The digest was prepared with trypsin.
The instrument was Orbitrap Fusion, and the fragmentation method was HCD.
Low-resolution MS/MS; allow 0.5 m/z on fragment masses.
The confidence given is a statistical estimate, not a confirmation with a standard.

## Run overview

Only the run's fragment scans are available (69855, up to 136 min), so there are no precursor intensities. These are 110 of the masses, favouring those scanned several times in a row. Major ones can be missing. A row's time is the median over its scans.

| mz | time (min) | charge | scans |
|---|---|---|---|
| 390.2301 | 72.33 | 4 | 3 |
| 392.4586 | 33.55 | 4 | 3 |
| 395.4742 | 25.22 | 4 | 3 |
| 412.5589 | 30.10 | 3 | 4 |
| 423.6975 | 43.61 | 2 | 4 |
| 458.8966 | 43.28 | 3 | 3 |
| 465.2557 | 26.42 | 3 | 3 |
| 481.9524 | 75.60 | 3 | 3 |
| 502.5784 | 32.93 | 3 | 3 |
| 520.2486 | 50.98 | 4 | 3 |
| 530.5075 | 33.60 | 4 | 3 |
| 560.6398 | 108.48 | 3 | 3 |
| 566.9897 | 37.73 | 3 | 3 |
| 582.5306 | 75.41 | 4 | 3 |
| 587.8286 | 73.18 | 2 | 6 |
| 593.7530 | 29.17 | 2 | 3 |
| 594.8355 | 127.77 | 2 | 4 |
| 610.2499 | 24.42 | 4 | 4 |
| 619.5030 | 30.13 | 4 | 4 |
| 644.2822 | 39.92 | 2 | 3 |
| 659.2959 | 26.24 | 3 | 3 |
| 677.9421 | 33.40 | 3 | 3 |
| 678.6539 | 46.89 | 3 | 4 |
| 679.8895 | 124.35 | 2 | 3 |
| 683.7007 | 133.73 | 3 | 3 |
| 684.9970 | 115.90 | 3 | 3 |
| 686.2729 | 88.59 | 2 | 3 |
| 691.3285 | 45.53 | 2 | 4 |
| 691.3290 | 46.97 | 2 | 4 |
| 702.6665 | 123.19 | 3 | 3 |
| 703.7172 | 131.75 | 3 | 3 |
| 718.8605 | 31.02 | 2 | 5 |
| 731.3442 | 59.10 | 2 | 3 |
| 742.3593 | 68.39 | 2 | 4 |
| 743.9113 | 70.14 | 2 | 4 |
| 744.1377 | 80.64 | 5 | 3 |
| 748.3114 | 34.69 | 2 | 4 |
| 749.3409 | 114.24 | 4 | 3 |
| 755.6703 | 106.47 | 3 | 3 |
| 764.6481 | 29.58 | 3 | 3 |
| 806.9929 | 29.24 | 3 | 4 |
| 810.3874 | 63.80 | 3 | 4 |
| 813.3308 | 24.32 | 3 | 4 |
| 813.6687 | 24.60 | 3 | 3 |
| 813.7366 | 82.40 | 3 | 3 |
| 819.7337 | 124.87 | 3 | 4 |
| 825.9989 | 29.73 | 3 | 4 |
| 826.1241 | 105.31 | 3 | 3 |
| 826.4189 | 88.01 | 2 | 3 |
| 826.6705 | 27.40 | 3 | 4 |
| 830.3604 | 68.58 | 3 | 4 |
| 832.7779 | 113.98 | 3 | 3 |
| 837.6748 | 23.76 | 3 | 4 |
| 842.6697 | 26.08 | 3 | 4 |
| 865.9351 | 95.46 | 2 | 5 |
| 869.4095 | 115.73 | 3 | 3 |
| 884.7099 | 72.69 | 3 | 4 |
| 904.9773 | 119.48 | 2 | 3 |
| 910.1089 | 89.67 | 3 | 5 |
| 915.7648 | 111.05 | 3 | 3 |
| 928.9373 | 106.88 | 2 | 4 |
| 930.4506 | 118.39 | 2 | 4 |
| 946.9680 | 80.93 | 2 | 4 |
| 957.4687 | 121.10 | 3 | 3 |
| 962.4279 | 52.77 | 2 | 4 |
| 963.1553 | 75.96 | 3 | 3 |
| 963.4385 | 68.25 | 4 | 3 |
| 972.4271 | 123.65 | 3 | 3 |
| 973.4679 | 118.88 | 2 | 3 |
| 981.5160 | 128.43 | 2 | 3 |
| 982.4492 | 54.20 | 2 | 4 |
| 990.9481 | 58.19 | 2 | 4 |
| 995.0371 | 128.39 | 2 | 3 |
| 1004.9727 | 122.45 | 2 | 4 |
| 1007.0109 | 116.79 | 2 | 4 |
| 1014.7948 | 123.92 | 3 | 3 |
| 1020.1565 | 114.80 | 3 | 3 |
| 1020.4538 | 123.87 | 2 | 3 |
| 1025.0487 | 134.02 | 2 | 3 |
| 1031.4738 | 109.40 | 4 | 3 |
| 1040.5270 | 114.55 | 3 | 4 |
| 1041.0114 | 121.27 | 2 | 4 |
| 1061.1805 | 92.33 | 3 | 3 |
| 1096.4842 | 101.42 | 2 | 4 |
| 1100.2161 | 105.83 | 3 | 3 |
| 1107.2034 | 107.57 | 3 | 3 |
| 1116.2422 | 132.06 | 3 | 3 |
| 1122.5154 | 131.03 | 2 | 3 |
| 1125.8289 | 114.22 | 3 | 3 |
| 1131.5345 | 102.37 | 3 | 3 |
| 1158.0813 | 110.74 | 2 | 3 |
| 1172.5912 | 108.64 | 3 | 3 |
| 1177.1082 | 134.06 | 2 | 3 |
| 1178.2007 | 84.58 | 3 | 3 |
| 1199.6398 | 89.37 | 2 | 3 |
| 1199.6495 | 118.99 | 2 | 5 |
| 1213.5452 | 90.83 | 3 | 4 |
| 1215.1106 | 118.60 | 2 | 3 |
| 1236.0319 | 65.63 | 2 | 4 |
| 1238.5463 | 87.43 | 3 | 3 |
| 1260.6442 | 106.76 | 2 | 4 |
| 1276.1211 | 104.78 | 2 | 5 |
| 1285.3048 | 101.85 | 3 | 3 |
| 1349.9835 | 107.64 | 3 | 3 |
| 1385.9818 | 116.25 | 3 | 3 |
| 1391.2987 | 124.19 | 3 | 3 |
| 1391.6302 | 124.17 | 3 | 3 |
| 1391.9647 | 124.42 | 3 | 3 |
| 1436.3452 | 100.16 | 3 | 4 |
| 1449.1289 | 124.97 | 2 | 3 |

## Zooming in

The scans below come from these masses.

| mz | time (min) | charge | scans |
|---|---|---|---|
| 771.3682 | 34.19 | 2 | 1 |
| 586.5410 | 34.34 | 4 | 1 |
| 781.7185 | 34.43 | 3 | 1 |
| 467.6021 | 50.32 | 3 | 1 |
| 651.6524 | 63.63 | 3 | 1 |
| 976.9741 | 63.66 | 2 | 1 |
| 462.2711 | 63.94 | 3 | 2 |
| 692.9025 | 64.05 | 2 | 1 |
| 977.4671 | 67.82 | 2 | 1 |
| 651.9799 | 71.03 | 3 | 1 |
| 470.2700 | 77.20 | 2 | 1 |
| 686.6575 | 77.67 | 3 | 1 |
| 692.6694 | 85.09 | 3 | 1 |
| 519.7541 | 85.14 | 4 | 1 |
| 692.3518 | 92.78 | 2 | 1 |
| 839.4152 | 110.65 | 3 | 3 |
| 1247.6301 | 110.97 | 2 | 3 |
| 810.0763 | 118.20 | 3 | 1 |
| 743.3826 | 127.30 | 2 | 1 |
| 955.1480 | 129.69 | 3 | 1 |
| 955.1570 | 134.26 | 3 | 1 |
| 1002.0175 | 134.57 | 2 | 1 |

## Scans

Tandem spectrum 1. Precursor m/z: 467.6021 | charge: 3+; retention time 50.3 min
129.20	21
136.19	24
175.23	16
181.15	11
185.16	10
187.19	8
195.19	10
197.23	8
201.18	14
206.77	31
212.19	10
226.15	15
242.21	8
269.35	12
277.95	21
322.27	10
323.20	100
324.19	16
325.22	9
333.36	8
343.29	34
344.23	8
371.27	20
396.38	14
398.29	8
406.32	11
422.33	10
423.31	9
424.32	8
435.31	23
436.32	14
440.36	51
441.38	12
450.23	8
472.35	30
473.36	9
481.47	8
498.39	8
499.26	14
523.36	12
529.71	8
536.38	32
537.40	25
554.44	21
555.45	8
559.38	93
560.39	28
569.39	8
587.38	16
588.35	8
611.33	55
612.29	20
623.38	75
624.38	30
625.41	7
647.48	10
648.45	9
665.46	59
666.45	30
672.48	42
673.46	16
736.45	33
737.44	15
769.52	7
Peak labels: y1+ +R = 175.23 | y2+ +M[Oxidation] = 322.27 | y3+ +L = 435.31 | y4+ +T = 536.38 | y5+ +S = 623.38 | y6+ +I = 736.45 | y8++ +PQ = 481.47 | b2+ +KL = 242.21 | b3+ +T = 343.29 | b4+ +P = 440.36 | b5++ +P = 269.35 | b6+ +Q = 665.46 | b6++ = 333.36 | b4-H2O+ = 422.33 | b6-H2O+ = 647.48 | b4+ iso1 = 441.38 | y5+ iso1 = 624.38 | b6+ iso1 = 666.45 | y6+ iso1 = 737.44
Putative peptide: KLTPPQISTLM[Oxidation]R
ID confidence: 0.99

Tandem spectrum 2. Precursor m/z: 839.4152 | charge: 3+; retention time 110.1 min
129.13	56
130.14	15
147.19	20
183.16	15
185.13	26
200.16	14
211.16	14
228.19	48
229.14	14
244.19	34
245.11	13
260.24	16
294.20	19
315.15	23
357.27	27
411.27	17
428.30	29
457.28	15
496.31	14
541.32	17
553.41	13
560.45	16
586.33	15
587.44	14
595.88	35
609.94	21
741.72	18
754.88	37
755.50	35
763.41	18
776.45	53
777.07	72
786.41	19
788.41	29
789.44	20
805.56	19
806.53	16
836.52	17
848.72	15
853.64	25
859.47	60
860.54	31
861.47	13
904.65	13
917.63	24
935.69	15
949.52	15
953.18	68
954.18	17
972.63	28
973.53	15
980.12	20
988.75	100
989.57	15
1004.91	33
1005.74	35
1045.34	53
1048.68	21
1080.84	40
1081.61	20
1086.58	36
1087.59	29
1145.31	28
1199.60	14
Peak labels: y1+ +K = 147.19 | y2+ +F = 294.20 | y3+ +Y = 457.28 | y4+ +E = 586.33 | y6+ +SD = 788.41 | y7+ +A = 859.47 | y8+ +L = 972.63 | y9+ +N = 1086.58 | y10+ +I = 1199.60 | y15++ = 853.64 | y16++ +Q = 917.63 | y17++ +A = 953.18 | y18++ +A = 988.75 | y19++ +L = 1045.34 | y20++ +A = 1080.84 | y21++ +E = 1145.31 | b2+ +LN = 228.19 | b3+ +E = 357.27 | b4+ +A = 428.30 | b5+ +L = 541.32 | b11++ = 560.45 | b12++ +V = 609.94 | y1-H2O+ = 129.13 | b2-NH3+ = 211.16 | b4-NH3+ = 411.27 | a2+ = 200.16 | y7+ iso1 = 860.54 | y8+ iso1 = 973.53 | y9+ iso1 = 1087.59
Putative peptide: LNEALAAQGDNVVINLASDEYFK with a sodium ion in place of a proton (+21.982 Da); the site is not settled
ID confidence: 0.90

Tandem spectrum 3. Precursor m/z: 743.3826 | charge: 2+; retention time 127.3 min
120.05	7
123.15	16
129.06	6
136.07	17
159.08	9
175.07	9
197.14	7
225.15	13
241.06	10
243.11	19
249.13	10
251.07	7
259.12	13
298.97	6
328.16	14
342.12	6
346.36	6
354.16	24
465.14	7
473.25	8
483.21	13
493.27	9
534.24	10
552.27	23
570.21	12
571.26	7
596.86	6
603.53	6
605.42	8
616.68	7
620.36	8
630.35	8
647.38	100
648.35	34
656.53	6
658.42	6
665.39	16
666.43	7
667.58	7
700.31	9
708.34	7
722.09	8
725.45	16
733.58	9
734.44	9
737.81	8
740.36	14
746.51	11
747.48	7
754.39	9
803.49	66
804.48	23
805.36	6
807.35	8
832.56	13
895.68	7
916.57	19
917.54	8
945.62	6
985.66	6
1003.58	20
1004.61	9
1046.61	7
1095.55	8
Peak labels: y1+ +R = 175.07 | y5+ = 647.38 | y6+ +V = 746.51 | y7+ +G = 803.49 | y8+ +L = 916.57 | y9+ +S = 1003.58 | b2+ +[Gln->pyro-Glu]-QL = 225.15 | b3+ +E = 354.16 | b4+ +E = 483.21 | b5+ +S = 570.21 | b7+ +LG = 740.36 | y5-NH3+ = 630.35 | y9-H2O+ = 985.66 | y9-H2O++ = 493.27 | b4-H2O+ = 465.14 | b5-H2O+ = 552.27 | b6-H2O+ = 665.39 | a2+ = 197.14 | imm. F = 120.05 | y5+ iso1 = 648.35 | y6+ iso1 = 747.48 | y7+ iso1 = 804.48 | y8+ iso1 = 917.54 | y9+ iso1 = 1004.61
Putative peptide: [Gln->pyro-Glu]-QLEESLGVPLFDR
ID confidence: 0.99

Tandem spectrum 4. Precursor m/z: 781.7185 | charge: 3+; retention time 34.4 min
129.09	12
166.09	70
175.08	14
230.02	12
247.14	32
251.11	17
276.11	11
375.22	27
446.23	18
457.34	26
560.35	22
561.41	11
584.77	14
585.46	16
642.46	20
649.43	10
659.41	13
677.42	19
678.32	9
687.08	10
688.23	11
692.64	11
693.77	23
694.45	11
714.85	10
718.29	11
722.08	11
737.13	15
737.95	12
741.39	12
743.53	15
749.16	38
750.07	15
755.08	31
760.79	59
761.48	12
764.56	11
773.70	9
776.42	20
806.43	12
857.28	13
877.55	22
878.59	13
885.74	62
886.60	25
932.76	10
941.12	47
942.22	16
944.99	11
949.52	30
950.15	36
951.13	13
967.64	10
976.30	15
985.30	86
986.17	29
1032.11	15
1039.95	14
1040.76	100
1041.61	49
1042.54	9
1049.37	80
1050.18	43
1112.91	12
Peak labels: y1+ +R = 175.08 | y4+ +PGK = 457.34 | y6+ +GY = 677.42 | y7+ +E = 806.43 | y8+ +A = 877.55 | y11++ +N[Deamidated]KY = 642.46 | y15++ = 857.28 | y16++ +G = 885.74 | y17++ +Q = 949.52 | y18++ +A = 985.30 | y19++ +Q = 1049.37 | b2+ +VM[Oxidation] = 247.14 | b3+ +Q = 375.22 | b4+ +A = 446.23 | b7+ +QGS = 718.29 | y6-H2O+ = 659.41 | y13++ or y20+++ = 749.16 | y6+ iso1 = 678.32 | y8+ iso1 = 878.59
Putative peptide: VM[Oxidation]QAQGSQLTN[Deamidated]KYAEGYPGKR
ID confidence: 0.85
Close rivals: something unlisted [0.15]

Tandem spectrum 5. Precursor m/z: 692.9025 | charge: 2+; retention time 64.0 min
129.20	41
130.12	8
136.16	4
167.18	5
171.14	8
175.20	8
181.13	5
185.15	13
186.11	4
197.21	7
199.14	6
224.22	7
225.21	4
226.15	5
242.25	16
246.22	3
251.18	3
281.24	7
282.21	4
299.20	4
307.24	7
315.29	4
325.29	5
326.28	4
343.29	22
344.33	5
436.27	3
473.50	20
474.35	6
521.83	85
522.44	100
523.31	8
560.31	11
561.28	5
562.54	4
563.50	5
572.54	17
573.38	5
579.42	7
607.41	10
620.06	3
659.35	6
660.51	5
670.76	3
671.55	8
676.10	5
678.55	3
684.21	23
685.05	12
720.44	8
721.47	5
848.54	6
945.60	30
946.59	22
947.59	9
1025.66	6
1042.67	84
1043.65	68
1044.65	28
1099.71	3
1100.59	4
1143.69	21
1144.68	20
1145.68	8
Relative to scan 1, this peptide measures about 15.99 Da lighter. Shared peaks include that scan's b2+, b3+ and y1+. Moved by the same mass, divided by the ion's charge: that scan's y5+ to 607.41, y6+ to 720.44, y8++ to 473.50.
Peak labels: y1+ +R = 175.20 | y5+ = 607.41 | y6+ +I = 720.44 | y8+ +PQ = 945.60 | y8++ = 473.50 | y9+ +P = 1042.67 | y9++ = 521.83 | y10+ +T = 1143.69 | y10++ = 572.54 | b2+ +KL = 242.25 | b3+ +T = 343.29 | y9-NH3+ = 1025.66 | b2-H2O+ = 224.22 | b3-H2O+ = 325.29 | a3+ = 315.29 | p-H2O++ = 684.21 | y8+ iso1 = 946.59 | y9+ iso1 = 1043.65
Putative peptide: KLTPPQISTLMR
ID confidence: 0.99

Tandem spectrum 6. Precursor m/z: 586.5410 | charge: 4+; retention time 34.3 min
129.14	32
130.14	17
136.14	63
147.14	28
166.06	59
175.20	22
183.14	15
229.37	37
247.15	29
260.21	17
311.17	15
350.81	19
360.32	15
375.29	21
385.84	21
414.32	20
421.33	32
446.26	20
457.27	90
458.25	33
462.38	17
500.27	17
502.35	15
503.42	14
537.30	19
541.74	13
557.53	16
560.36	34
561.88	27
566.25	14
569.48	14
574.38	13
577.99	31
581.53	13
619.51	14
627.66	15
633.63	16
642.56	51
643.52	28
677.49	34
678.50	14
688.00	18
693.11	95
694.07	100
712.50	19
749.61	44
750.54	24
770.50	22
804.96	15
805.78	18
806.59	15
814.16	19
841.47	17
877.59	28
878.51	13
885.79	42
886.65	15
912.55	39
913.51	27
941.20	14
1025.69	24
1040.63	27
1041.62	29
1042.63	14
The same neutral mass as scan 4, at another charge and at about the same time. Recurring here: scan 4's b3+, b4+, y1+, y4+, y6+, y8+, y11++ and y16++.
Peak labels: y1+ +R = 175.20 | y3+ +GK = 360.32 | y4+ +P = 457.27 | y4++ = 229.37 | y6+ +GY = 677.49 | y8+ +AE = 877.59 | y9+ +Y = 1040.63 | y11++ +N[Deamidated]K = 642.56 | y12++ +T = 693.11 | y13++ +L = 749.61 | y16++ +GSQ = 885.79 | b2+ +VM[Oxidation] = 247.15 | b3+ +Q = 375.29 | b4+ +A = 446.26 | b5+ +Q = 574.38 | y17+++ or y11-H2O++ = 633.63 | imm. Y = 136.14 | y4+ iso1 = 458.25 | y6+ iso1 = 678.50 | y8+ iso1 = 878.51
Putative peptide: VM[Oxidation]QAQGSQLTN[Deamidated]KYAEGYPGKR
ID confidence: 0.90

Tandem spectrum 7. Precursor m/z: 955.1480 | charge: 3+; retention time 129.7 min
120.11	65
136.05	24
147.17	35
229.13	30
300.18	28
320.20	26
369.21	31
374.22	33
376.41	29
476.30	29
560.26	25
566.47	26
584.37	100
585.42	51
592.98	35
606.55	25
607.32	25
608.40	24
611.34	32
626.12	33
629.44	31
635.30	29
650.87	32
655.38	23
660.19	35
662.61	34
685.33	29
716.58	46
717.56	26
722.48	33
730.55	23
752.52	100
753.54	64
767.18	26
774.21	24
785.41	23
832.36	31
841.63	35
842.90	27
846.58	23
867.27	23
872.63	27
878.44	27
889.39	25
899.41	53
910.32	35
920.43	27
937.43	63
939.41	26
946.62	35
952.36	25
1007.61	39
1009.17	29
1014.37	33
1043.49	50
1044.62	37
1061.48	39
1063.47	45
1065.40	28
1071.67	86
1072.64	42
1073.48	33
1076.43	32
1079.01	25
Peak labels: y1+ +K = 147.17 | y3+ +QV = 374.22 | y5+ +PL = 584.37 | y6+ +A = 655.38 | y7+ +P = 752.52 | y8+ +M[Oxidation] = 899.41 | y9+ +D = 1014.37 | y10+ +G = 1071.67 | y11++ +I = 592.98 | y17++ = 952.36 | y19++ +GG = 1009.17 | b3+ +EGL = 300.18 | b8+ = 846.58 | b11+ +GGT = 1061.48 | y2-NH3+ = 229.13 | y5-H2O+ = 566.47 | imm. F = 120.11 | y5+ iso1 = 585.42 | y10+ iso1 = 1072.64
Putative peptide: EGLFQAAEGGTLFLDEIGDM[Oxidation]PAPLQVK isolated at M+1
ID confidence: 0.99

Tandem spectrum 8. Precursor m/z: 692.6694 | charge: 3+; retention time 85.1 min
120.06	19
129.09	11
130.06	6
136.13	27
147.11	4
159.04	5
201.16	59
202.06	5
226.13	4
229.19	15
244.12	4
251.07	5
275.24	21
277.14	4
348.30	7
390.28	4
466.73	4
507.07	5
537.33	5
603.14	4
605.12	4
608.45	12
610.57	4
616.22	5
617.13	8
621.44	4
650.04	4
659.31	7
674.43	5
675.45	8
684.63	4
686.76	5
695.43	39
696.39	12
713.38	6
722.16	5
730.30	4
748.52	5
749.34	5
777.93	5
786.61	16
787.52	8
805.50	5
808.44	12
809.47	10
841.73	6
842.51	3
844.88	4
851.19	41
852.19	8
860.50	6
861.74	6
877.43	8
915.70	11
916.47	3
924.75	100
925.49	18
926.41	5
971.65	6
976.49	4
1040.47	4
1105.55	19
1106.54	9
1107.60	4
Peak labels: y1+ +K = 147.11 | y2+ +K = 275.24 | y3+ +D = 390.28 | y4+ +F = 537.33 | y5+ +A = 608.45 | y6+ +S = 695.43 | y7+ +L = 808.44 | y8+ +Y = 971.65 | y12++ = 722.16 | y13++ +E = 786.61 | y14++ +E = 851.19 | y15++ +F = 924.75 | b2+ +DL = 229.19 | b8+ = 976.49 | b9+ +E = 1105.55 | y1-H2O+ = 129.09 | y15-H2O++ = 915.70 | a2+ = 201.16 | imm. F = 120.06 | imm. Y = 136.13 | y6+ iso1 = 696.39 | b9+ iso1 = 1106.54
Putative peptide: DLFEERGEEYLSAFDKK
ID confidence: 0.99

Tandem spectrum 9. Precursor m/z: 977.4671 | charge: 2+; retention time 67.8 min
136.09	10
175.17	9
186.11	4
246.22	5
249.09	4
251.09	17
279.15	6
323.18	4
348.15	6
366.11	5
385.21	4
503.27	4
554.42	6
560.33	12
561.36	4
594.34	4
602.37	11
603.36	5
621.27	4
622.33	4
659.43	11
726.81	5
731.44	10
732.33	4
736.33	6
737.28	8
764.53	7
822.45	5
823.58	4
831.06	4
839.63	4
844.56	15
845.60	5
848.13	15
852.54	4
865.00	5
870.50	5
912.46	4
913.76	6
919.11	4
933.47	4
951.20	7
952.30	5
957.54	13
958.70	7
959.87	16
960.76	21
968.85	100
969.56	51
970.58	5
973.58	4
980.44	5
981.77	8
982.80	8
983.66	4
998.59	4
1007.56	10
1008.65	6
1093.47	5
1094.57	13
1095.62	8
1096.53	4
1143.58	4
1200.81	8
Peak labels: y1+ +R = 175.17 | y5+ = 602.37 | y6+ +E = 731.44 | y7+ +L = 844.56 | y8+ +L = 957.54 | y9+ +W = 1143.58 | y10+ +G = 1200.81 | y14++ = 848.13 | b5-H2O+ = 621.27 | b5-NH3+ = 622.33 | b6-H2O+ = 736.33 | b6-NH3+ = 737.28 | b8-NH3+ = 980.44 | b9-NH3+ = 1093.47 | p-H2O++ = 968.85 | y5+ iso1 = 603.36 | y6+ iso1 = 732.33 | y7+ iso1 = 845.60 | y8+ iso1 = 958.70
Putative peptide: QMNQHN[Deamidated]GWLLEGQIER
ID confidence: 0.90

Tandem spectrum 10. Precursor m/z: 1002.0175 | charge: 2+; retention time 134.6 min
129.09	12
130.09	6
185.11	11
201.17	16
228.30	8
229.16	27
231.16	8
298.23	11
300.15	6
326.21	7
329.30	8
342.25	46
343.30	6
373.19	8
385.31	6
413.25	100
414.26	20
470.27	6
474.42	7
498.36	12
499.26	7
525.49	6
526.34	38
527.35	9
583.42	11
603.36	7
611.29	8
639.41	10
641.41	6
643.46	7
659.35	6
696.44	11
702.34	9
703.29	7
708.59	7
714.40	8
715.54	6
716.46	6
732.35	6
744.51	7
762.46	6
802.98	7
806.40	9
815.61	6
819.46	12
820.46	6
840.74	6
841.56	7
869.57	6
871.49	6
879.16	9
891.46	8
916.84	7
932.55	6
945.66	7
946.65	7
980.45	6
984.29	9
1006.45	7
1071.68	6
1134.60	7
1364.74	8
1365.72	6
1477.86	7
Peak labels: y2+ +LV = 231.16 | y4+ +DK = 474.42 | y5+ +E = 603.36 | y6+ +E = 732.35 | y7+ +S = 819.46 | y8+ +L = 932.55 | y12+ = 1364.74 | y13+ +L = 1477.86 | b2+ +DI = 229.16 | b3+ +I = 342.25 | b4+ +A = 413.25 | b5+ +I = 526.34 | b6+ +L = 639.41 | b7+ +G = 696.44 | b10+ +MDE = 1071.68 | y6-H2O+ = 714.40 | y16-H2O++ = 879.16 | a2+ = 201.17 | a4+ = 385.31 | a5+ = 498.36 | b4+ iso1 = 414.26 | b5+ iso1 = 527.35 | y7+ iso1 = 820.46 | y12+ iso1 = 1365.72
Putative peptide: DIIAILGMDELSEEDKLV
ID confidence: 0.99

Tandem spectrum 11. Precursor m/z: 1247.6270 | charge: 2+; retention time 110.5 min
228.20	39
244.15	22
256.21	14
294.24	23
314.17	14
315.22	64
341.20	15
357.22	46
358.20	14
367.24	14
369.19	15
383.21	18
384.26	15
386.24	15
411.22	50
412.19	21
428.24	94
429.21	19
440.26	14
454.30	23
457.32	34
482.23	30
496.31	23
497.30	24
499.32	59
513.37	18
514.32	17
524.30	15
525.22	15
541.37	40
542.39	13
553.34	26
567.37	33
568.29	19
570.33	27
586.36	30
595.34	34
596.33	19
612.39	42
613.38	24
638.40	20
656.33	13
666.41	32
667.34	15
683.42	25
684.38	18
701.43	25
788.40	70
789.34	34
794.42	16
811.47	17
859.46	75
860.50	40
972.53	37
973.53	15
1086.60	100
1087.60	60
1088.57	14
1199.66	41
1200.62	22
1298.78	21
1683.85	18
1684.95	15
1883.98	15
Compared with scan 2, the neutral mass is about 21.98 Da lighter. The peaks in common include that scan's y2+, y3+, y4+, y6+, y7+, y8+, y9+ and y10+.
Peak labels: y2+ +FK = 294.24 | y3+ +Y = 457.32 | y4+ +E = 586.36 | y5+ +D = 701.43 | y6+ +S = 788.40 | y7+ +A = 859.46 | y8+ +L = 972.53 | y9+ +N = 1086.60 | y10+ +I = 1199.66 | y11+ +V = 1298.78 | y15+ = 1683.85 | b2+ +LN = 228.20 | b3+ +E = 357.22 | b4+ +A = 428.24 | b5+ +L = 541.37 | b6+ +A = 612.39 | b7+ +A = 683.42 | b8+ +Q = 811.47 | y3-NH3+ = 440.26 | b4-NH3+ = 411.22 | b5-NH3+ = 524.30 | b6-NH3+ = 595.34 | b7-NH3+ = 666.41 | b8-NH3+ = 794.42 | a5+ = 513.37 | b3+ iso1 = 358.20 | b4+ iso1 = 429.21 | b5+ iso1 = 542.39 | b7-NH3+ iso1 = 667.34 | y6+ iso1 = 789.34 | y7+ iso1 = 860.50 | y8+ iso1 = 973.53 | y9+ iso1 = 1087.60 | y10+ iso1 = 1200.62 | y15+ iso1 = 1684.95
Putative peptide: LNEALAAQGDNVVINLASDEYFK
ID confidence: 0.99

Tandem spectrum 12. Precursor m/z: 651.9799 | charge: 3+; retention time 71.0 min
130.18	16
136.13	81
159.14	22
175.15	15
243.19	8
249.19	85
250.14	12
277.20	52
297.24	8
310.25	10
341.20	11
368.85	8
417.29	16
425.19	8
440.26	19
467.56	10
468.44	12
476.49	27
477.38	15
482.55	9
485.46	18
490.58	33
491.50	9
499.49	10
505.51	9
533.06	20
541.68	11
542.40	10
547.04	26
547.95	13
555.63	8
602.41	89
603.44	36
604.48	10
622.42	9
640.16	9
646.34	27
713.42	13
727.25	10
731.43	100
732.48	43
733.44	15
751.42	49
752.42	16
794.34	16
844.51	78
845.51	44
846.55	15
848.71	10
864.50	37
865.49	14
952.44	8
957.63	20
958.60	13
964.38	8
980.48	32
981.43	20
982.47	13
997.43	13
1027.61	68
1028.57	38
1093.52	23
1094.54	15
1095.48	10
Same neutral mass as scan 9, at another charge, but 3 min later. Recurring here: that scan's y1+, y5+, y6+, y7+ and y8+.
Peak labels: y1+ +R = 175.15 | y3+ +IE = 417.29 | y5+ +GQ = 602.41 | y6+ +E = 731.43 | y7+ +L = 844.51 | y8+ +L = 957.63 | y12++ = 727.25 | b8+ = 997.43 | b8++ = 499.49 | y6-H2O+ = 713.42 | b2-NH3+ = 243.19 | b7-NH3+ = 794.34 | b9-H2O++ = 547.04 | p-H2O+++ = 646.34 | imm. W = 159.14 | y5+ iso1 = 603.44 | y6+ iso1 = 732.48 | y7+ iso1 = 845.51 | y8+ iso1 = 958.60
Putative peptide: QMNQHN[Deamidated]GWLLEGQIER
ID confidence: 0.65
Close rivals: QMN[Deamidated]QHNGWLLEGQIER [0.15]; something unlisted [0.20]

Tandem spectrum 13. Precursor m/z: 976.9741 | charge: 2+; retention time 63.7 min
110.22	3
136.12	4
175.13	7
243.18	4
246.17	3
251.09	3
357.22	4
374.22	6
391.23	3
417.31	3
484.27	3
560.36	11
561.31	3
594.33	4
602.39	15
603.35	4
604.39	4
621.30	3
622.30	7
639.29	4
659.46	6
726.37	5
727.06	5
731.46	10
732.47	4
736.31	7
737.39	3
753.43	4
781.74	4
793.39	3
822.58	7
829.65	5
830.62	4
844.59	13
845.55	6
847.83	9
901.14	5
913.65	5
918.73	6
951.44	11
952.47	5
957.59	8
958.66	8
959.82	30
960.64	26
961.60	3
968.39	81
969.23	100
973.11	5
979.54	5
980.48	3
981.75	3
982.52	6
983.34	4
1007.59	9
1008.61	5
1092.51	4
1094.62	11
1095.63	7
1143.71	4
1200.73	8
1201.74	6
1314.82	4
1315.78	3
Against scan 9, the neutral mass is about 0.99 Da lighter. The peaks in common include scan 9's y1+, y5+, y6+, y7+, y8+, y9+, y10+ and y14++.
Peak labels: y1+ +R = 175.13 | y3+ +IE = 417.31 | y5+ +GQ = 602.39 | y6+ +E = 731.46 | y7+ +L = 844.59 | y8+ +L = 957.59 | y9+ +W = 1143.71 | y10+ +G = 1200.73 | y11+ +N = 1314.82 | y14++ +NQH = 847.83 | b3+ +QMN = 374.22 | b5+ +QH = 639.29 | b6+ +N = 753.43 | b2-NH3+ = 243.18 | b3-NH3+ = 357.22 | b4-H2O+ = 484.27 | b5-H2O+ = 621.30 | b5-NH3+ = 622.30 | b6-NH3+ = 736.31 | b7-NH3+ = 793.39 | b8-NH3+ = 979.54 | b9-NH3+ = 1092.51 | p-H2O++ = 968.39 | imm. H = 110.22 | y5+ iso1 = 603.35 | y6+ iso1 = 732.47 | b6-NH3+ iso1 = 737.39 | y7+ iso1 = 845.55 | b8-NH3+ iso1 = 980.48 | y10+ iso1 = 1201.74 | y11+ iso1 = 1315.78
Putative peptide: QMNQHNGWLLEGQIER
ID confidence: 0.99

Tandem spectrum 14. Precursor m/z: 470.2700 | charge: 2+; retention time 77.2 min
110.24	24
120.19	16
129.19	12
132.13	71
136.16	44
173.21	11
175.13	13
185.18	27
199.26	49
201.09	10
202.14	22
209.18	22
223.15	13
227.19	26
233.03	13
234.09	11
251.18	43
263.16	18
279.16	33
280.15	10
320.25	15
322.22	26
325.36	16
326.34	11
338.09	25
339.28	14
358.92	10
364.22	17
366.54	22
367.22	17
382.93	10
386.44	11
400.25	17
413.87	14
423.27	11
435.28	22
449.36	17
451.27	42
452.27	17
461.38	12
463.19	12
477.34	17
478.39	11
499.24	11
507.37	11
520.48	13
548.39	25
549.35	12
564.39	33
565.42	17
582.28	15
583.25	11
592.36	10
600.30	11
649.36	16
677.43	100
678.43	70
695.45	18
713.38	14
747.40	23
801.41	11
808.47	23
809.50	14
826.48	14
Peak labels: y1+ +L = 132.13 | y2+ +M = 263.16 | y4+ +AE = 463.19 | y5+ +H = 600.30 | y6+ +L = 713.38 | y7+ +L = 826.48 | y7++ = 413.87 | b2+ +LL = 227.19 | b4+ +LH = 477.34 | b5+ +A = 548.39 | b6+ +E = 677.43 | b7+ +M = 808.47 | y5-H2O+ = 582.28 | b2-H2O+ = 209.18 | b3-H2O+ = 322.22 | a2+ = 199.26 | p-H2O++ = 461.38 | imm. H = 110.24 | b7+ iso1 = 809.50
Putative peptide: LLLHAEML
ID confidence: 0.99

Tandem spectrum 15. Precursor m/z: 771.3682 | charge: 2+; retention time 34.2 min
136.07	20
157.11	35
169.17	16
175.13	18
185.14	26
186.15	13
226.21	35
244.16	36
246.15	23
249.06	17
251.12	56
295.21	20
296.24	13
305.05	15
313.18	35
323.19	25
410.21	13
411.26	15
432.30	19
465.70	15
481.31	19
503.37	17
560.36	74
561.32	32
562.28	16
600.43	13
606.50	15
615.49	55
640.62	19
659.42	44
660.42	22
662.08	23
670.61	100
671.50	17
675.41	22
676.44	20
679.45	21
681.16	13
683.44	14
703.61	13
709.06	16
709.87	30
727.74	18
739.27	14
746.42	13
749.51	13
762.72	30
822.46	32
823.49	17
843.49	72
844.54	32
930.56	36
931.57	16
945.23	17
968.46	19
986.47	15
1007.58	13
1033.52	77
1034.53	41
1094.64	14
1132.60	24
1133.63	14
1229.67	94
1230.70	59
Peak labels: y2+ +PK = 244.16 | y7+ = 675.41 | y8+ +A = 746.42 | y9+ +P = 843.49 | y10+ +S = 930.56 | y10++ = 465.70 | y11+ +C = 1033.52 | y12+ +V = 1132.60 | y13+ +P = 1229.67 | y13++ = 615.49 | y14++ +Q = 679.45 | b2+ +SP = 185.14 | b3+ +Q = 313.18 | b4+ +P = 410.21 | y2-H2O+ = 226.21 | y6-H2O+ = 600.43 | b3-H2O+ = 295.21 | a2+ = 157.11 | a5+ = 481.31 | y9+ iso1 = 844.54 | y10+ iso1 = 931.57 | y11+ iso1 = 1034.53 | y12+ iso1 = 1133.63 | y13+ iso1 = 1230.70
Putative peptide: SPQPVCSPAGSEGTPK
ID confidence: 0.90

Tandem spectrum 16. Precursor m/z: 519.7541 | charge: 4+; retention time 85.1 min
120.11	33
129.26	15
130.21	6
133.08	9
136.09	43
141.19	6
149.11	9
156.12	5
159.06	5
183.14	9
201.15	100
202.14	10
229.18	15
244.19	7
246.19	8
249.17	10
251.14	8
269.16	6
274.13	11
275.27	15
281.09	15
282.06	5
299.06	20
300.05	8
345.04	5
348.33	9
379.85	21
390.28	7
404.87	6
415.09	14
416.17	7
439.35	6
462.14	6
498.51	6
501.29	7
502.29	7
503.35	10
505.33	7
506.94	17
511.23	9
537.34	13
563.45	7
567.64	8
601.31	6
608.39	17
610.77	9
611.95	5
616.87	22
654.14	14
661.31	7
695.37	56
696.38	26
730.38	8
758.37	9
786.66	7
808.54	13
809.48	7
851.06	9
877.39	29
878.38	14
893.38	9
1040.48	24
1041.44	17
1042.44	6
The same neutral mass as scan 8, in a different charge state and at about the same time. Recurring here: that scan's y2+, y3+, y4+, y5+, y6+, y7+, y13++ and y14++.
Peak labels: y2+ +KK = 275.27 | y3+ +D = 390.28 | y4+ +F = 537.34 | y4++ = 269.16 | y5+ +A = 608.39 | y6+ +S = 695.37 | y7+ +L = 808.54 | y13++ = 786.66 | y14++ +E = 851.06 | y15+++ +F = 616.87 | b2+ +DL = 229.18 | b4+ +FE = 505.33 | a2+ = 201.15 | a3+ or y6++ = 348.33 | imm. F = 120.11 | imm. Y = 136.09 | y6+ iso1 = 696.38 | y7+ iso1 = 809.48
Putative peptide: DLFEERGEEYLSAFDKK
ID confidence: 0.99

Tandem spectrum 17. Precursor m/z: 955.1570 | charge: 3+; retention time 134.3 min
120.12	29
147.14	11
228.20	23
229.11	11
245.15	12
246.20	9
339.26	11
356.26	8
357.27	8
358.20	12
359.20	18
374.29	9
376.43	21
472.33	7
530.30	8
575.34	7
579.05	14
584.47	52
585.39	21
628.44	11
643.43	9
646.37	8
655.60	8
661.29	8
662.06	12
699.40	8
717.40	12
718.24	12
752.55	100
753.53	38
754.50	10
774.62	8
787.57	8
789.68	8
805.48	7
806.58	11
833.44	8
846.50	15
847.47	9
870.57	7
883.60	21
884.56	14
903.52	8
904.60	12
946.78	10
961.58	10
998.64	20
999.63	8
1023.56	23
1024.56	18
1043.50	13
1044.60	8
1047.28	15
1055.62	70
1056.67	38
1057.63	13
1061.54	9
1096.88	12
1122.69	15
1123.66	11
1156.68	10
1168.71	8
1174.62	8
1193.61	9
Peak labels: y1+ +K = 147.14 | y3+ +QV = 374.29 | y5+ +PL = 584.47 | y6+ +A = 655.60 | y7+ +P = 752.55 | b5+ = 575.34 | b6+ +A = 646.37 | b7+ +A = 717.40 | b8+ +E = 846.50 | b9+ +G = 903.52 | b11+ +GT = 1061.54 | b12+ +L = 1174.62 | b13++ +F = 661.29 | b20++ = 1055.62 | y2-H2O+ = 228.20 | y3-H2O+ = 356.26 | y3-NH3+ = 357.27 | b6-H2O+ = 628.44 | b7-H2O+ = 699.40 | b11-H2O+ = 1043.50 | b12-H2O+ = 1156.68 | b20-H2O++ = 1047.28 | imm. F = 120.12 | y5+ iso1 = 585.39 | y7+ iso1 = 753.53 | b8+ iso1 = 847.47
Putative peptide: EGLFQAAEGGTLFLDEIGDM[Oxidation]PAPLQVK isolated at M+1
ID confidence: 0.90

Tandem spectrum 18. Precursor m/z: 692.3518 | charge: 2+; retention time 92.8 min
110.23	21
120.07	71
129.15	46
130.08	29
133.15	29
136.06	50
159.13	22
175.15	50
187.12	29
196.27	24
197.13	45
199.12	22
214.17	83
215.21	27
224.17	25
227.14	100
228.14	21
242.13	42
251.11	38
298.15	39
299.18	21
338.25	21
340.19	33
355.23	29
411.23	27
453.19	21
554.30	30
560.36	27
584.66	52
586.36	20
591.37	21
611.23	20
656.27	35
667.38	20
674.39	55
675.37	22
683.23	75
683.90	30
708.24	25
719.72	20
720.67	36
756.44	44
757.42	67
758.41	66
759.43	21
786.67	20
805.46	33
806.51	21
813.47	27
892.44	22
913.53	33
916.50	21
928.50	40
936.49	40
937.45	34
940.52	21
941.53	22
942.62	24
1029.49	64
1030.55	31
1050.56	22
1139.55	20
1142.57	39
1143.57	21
Peak labels: y2+ +HA = 227.14 | y3+ +L = 340.19 | y4+ +I = 453.19 | y7+ +NMD = 813.47 | y8+ +D = 928.50 | y9+ +T = 1029.49 | y10+ +L = 1142.57 | b2+ +QL = 242.13 | b3+ +L = 355.23 | b2-H2O+ = 224.17 | b3-NH3+ = 338.25 | b5-NH3+ = 554.30 | b6-H2O+ = 667.38 | b10-H2O+ = 1139.55 | a2+ = 214.17 | p-H2O++ = 683.23 | imm. H = 110.23 | y9+ iso1 = 1030.55 | y10+ iso1 = 1143.57
Putative peptide: QLLTDNMDILHA
ID confidence: 0.99

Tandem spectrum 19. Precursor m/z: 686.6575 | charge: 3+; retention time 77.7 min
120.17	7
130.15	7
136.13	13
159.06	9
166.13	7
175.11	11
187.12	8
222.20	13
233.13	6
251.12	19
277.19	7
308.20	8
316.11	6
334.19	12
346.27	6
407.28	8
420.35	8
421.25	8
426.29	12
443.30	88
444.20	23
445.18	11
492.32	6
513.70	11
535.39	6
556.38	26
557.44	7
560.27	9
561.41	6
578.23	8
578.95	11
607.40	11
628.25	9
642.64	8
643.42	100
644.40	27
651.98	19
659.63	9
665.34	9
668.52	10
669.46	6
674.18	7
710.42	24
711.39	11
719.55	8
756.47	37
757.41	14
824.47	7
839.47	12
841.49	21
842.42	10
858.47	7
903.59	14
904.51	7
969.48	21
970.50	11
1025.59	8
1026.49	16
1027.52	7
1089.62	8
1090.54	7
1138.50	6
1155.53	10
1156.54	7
Peak labels: y1+ +R = 175.11 | y3+ +GN = 346.27 | y4+ +P = 443.30 | y4++ = 222.20 | y5+ +L = 556.38 | y6+ +S = 643.42 | y7+ +I = 756.47 | y8+ +M[+15.9949] = 903.59 | y10+ +GE = 1089.62 | b2+ +IH = 251.12 | b3+ +G = 308.20 | b5+ +LA = 492.32 | b6+ +D = 607.40 | b7+ +C = 710.42 | b8+ +M = 841.49 | b9+ +Q = 969.48 | b10+ +G = 1026.49 | b10++ = 513.70 | b11+ +E = 1155.53 | b11++ = 578.23 | b12++ +M[+15.9949] = 651.98 | y4-NH3+ = 426.29 | b2-H2O+ = 233.13 | b11-NH3+ = 1138.50 | y4+ iso1 = 444.20 | y5+ iso1 = 557.44 | y6+ iso1 = 644.40 | b7+ iso1 = 711.39 | y7+ iso1 = 757.41 | b8+ iso1 = 842.42 | b9+ iso1 = 970.50 | b10+ iso1 = 1027.52 | y10+ iso1 = 1090.54 | b11+ iso1 = 1156.54
Putative peptide: IHGLADCMQGEM[+15.9949]ISLPGNR
ID confidence: 0.90

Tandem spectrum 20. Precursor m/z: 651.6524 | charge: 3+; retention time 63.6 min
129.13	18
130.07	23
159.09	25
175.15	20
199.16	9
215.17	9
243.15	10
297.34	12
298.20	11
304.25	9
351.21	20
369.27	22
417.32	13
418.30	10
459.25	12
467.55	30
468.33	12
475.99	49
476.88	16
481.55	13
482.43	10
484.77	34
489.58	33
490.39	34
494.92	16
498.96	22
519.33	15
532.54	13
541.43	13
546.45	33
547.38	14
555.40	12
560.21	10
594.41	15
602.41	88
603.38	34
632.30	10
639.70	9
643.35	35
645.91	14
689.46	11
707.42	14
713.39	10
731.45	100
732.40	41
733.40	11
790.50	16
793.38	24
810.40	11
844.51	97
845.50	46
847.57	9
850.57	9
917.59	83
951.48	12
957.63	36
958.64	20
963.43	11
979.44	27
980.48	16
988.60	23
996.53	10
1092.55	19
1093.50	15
Same neutral mass as scan 13, in a different charge state and at about the same time. The peaks in common include scan 13's y1+, y3+, y5+, y6+, y7+, y8+ and y14++.
Peak labels: y1+ +R = 175.15 | y2+ +E = 304.25 | y3+ +I = 417.32 | y5+ +GQ = 602.41 | y6+ +E = 731.45 | y7+ +L = 844.51 | y8+ +L = 957.63 | y12+++ = 484.77 | y13++ +Q = 790.50 | y14++ +N = 847.57 | b7+ = 810.40 | b8+ +W = 996.53 | b8++ = 498.96 | b9++ +L = 555.40 | y6-H2O+ = 713.39 | b2-NH3+ = 243.15 | b7-NH3+ = 793.38 | b9-H2O++ = 546.45 | p-H2O+++ = 645.91 | imm. W = 159.09 | y5+ iso1 = 603.38 | y6+ iso1 = 732.40 | y7+ iso1 = 845.50 | y8+ iso1 = 958.64
Putative peptide: QMNQHNGWLLEGQIER
ID confidence: 0.99

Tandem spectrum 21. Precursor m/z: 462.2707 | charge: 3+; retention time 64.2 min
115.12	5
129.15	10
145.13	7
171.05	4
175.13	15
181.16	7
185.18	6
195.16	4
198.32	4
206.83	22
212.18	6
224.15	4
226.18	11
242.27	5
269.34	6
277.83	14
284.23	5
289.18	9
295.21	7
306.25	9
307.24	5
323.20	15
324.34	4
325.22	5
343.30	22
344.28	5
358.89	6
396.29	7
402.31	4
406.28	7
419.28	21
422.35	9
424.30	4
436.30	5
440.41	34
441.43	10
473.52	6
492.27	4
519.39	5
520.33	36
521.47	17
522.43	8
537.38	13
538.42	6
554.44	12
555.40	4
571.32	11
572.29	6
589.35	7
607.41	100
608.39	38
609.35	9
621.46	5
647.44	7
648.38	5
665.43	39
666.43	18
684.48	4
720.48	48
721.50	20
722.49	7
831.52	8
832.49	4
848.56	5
Same neutral mass as scan 5, in a different charge state and at about the same time. The peaks in common include that scan's b2+, b3+, y1+, y5+ and y6+.
Peak labels: y1+ +R = 175.13 | y2+ +M = 306.25 | y3+ +L = 419.28 | y4+ +T = 520.33 | y5+ +S = 607.41 | y6+ +I = 720.48 | y7+ +Q = 848.56 | b2+ +KL = 242.27 | b3+ +T = 343.30 | b4+ +P = 440.41 | b5+ +P = 537.38 | b6+ +Q = 665.43 | y2-NH3+ = 289.18 | y3-NH3+ = 402.31 | y5-H2O+ = 589.35 | y7-NH3+ = 831.52 | b4-H2O+ = 422.35 | b5-H2O+ = 519.39 | b6-H2O+ = 647.44 | b4+ iso1 = 441.43 | y4+ iso1 = 521.47 | b5+ iso1 = 538.42 | y5+ iso1 = 608.39 | b6+ iso1 = 666.43 | y6+ iso1 = 721.50 | y7-NH3+ iso1 = 832.49
Putative peptide: KLTPPQISTLMR
ID confidence: 0.99

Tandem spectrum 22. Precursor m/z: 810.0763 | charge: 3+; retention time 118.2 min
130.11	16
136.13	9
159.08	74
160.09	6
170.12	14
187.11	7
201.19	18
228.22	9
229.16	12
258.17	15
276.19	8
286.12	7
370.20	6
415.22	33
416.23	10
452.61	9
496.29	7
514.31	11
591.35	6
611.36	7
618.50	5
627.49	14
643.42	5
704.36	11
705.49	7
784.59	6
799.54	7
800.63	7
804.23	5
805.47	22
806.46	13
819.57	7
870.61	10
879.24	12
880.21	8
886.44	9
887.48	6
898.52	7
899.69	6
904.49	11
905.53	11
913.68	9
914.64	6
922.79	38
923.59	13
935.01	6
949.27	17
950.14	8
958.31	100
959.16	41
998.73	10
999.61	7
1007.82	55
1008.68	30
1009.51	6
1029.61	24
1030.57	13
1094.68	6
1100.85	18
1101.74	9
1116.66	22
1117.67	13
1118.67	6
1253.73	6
Peak labels: y2+ +TR = 276.19 | y5+ +SVE = 591.35 | y6+ +L = 704.36 | y7+ +D = 819.57 | y9+ +PI = 1029.61 | y10+ +S = 1116.66 | y11+ +H = 1253.73 | y11++ = 627.49 | y16++ = 879.24 | y17++ +S = 922.79 | y18++ +A = 958.31 | y19++ +V = 1007.82 | y20++ +W = 1100.85 | b2+ +DL = 229.16 | b3+ +W = 415.22 | b4+ +V = 514.31 | b15++ = 805.47 | y2-H2O+ = 258.17 | y11-H2O++ = 618.50 | y17-H2O++ = 913.68 | y19-H2O++ = 998.73 | b4-H2O+ = 496.29 | a2+ = 201.19 | p-H2O+++ = 804.23 | imm. W = 159.08 | b3+ iso1 = 416.23 | y9+ iso1 = 1030.57 | y10+ iso1 = 1117.67
Putative peptide: DLWVASSCSLLHSPIDLSVETR
ID confidence: 0.90

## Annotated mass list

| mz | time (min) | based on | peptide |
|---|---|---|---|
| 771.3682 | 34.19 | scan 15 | SPQPVCSPAGSEGTPK |
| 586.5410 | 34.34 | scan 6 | VM[Oxidation]QAQGSQLTN[Deamidated]KYAEGYPGKR |
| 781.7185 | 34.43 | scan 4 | VM[Oxidation]QAQGSQLTN[Deamidated]KYAEGYPGKR |
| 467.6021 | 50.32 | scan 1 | KLTPPQISTLM[Oxidation]R |
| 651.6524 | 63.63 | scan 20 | QMNQHNGWLLEGQIER |
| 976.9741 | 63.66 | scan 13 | QMNQHNGWLLEGQIER |
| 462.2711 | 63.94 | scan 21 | KLTPPQISTLMR |
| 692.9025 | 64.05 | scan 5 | KLTPPQISTLMR |
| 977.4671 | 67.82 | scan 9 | QMNQHN[Deamidated]GWLLEGQIER |
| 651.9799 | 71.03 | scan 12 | QMNQHN[Deamidated]GWLLEGQIER (uncertain) |
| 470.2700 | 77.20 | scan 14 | LLLHAEML |
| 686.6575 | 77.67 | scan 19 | IHGLADCMQGEM[+15.9949]ISLPGNR |
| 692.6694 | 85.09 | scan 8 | DLFEERGEEYLSAFDKK |
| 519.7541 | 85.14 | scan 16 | DLFEERGEEYLSAFDKK |
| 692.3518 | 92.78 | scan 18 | QLLTDNMDILHA |
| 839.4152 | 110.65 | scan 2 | LNEALAAQGDNVVINLASDEYFK with a sodium ion in place of a proton (+21.982 Da); the site is not settled |
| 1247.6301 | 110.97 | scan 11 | LNEALAAQGDNVVINLASDEYFK |
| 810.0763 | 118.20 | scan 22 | DLWVASSCSLLHSPIDLSVETR |
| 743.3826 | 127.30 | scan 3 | [Gln->pyro-Glu]-QLEESLGVPLFDR |
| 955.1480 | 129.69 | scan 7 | EGLFQAAEGGTLFLDEIGDM[Oxidation]PAPLQVK isolated at M+1 |
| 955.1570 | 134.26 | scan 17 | EGLFQAAEGGTLFLDEIGDM[Oxidation]PAPLQVK isolated at M+1 |
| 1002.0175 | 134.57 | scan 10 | DIIAILGMDELSEEDKLV |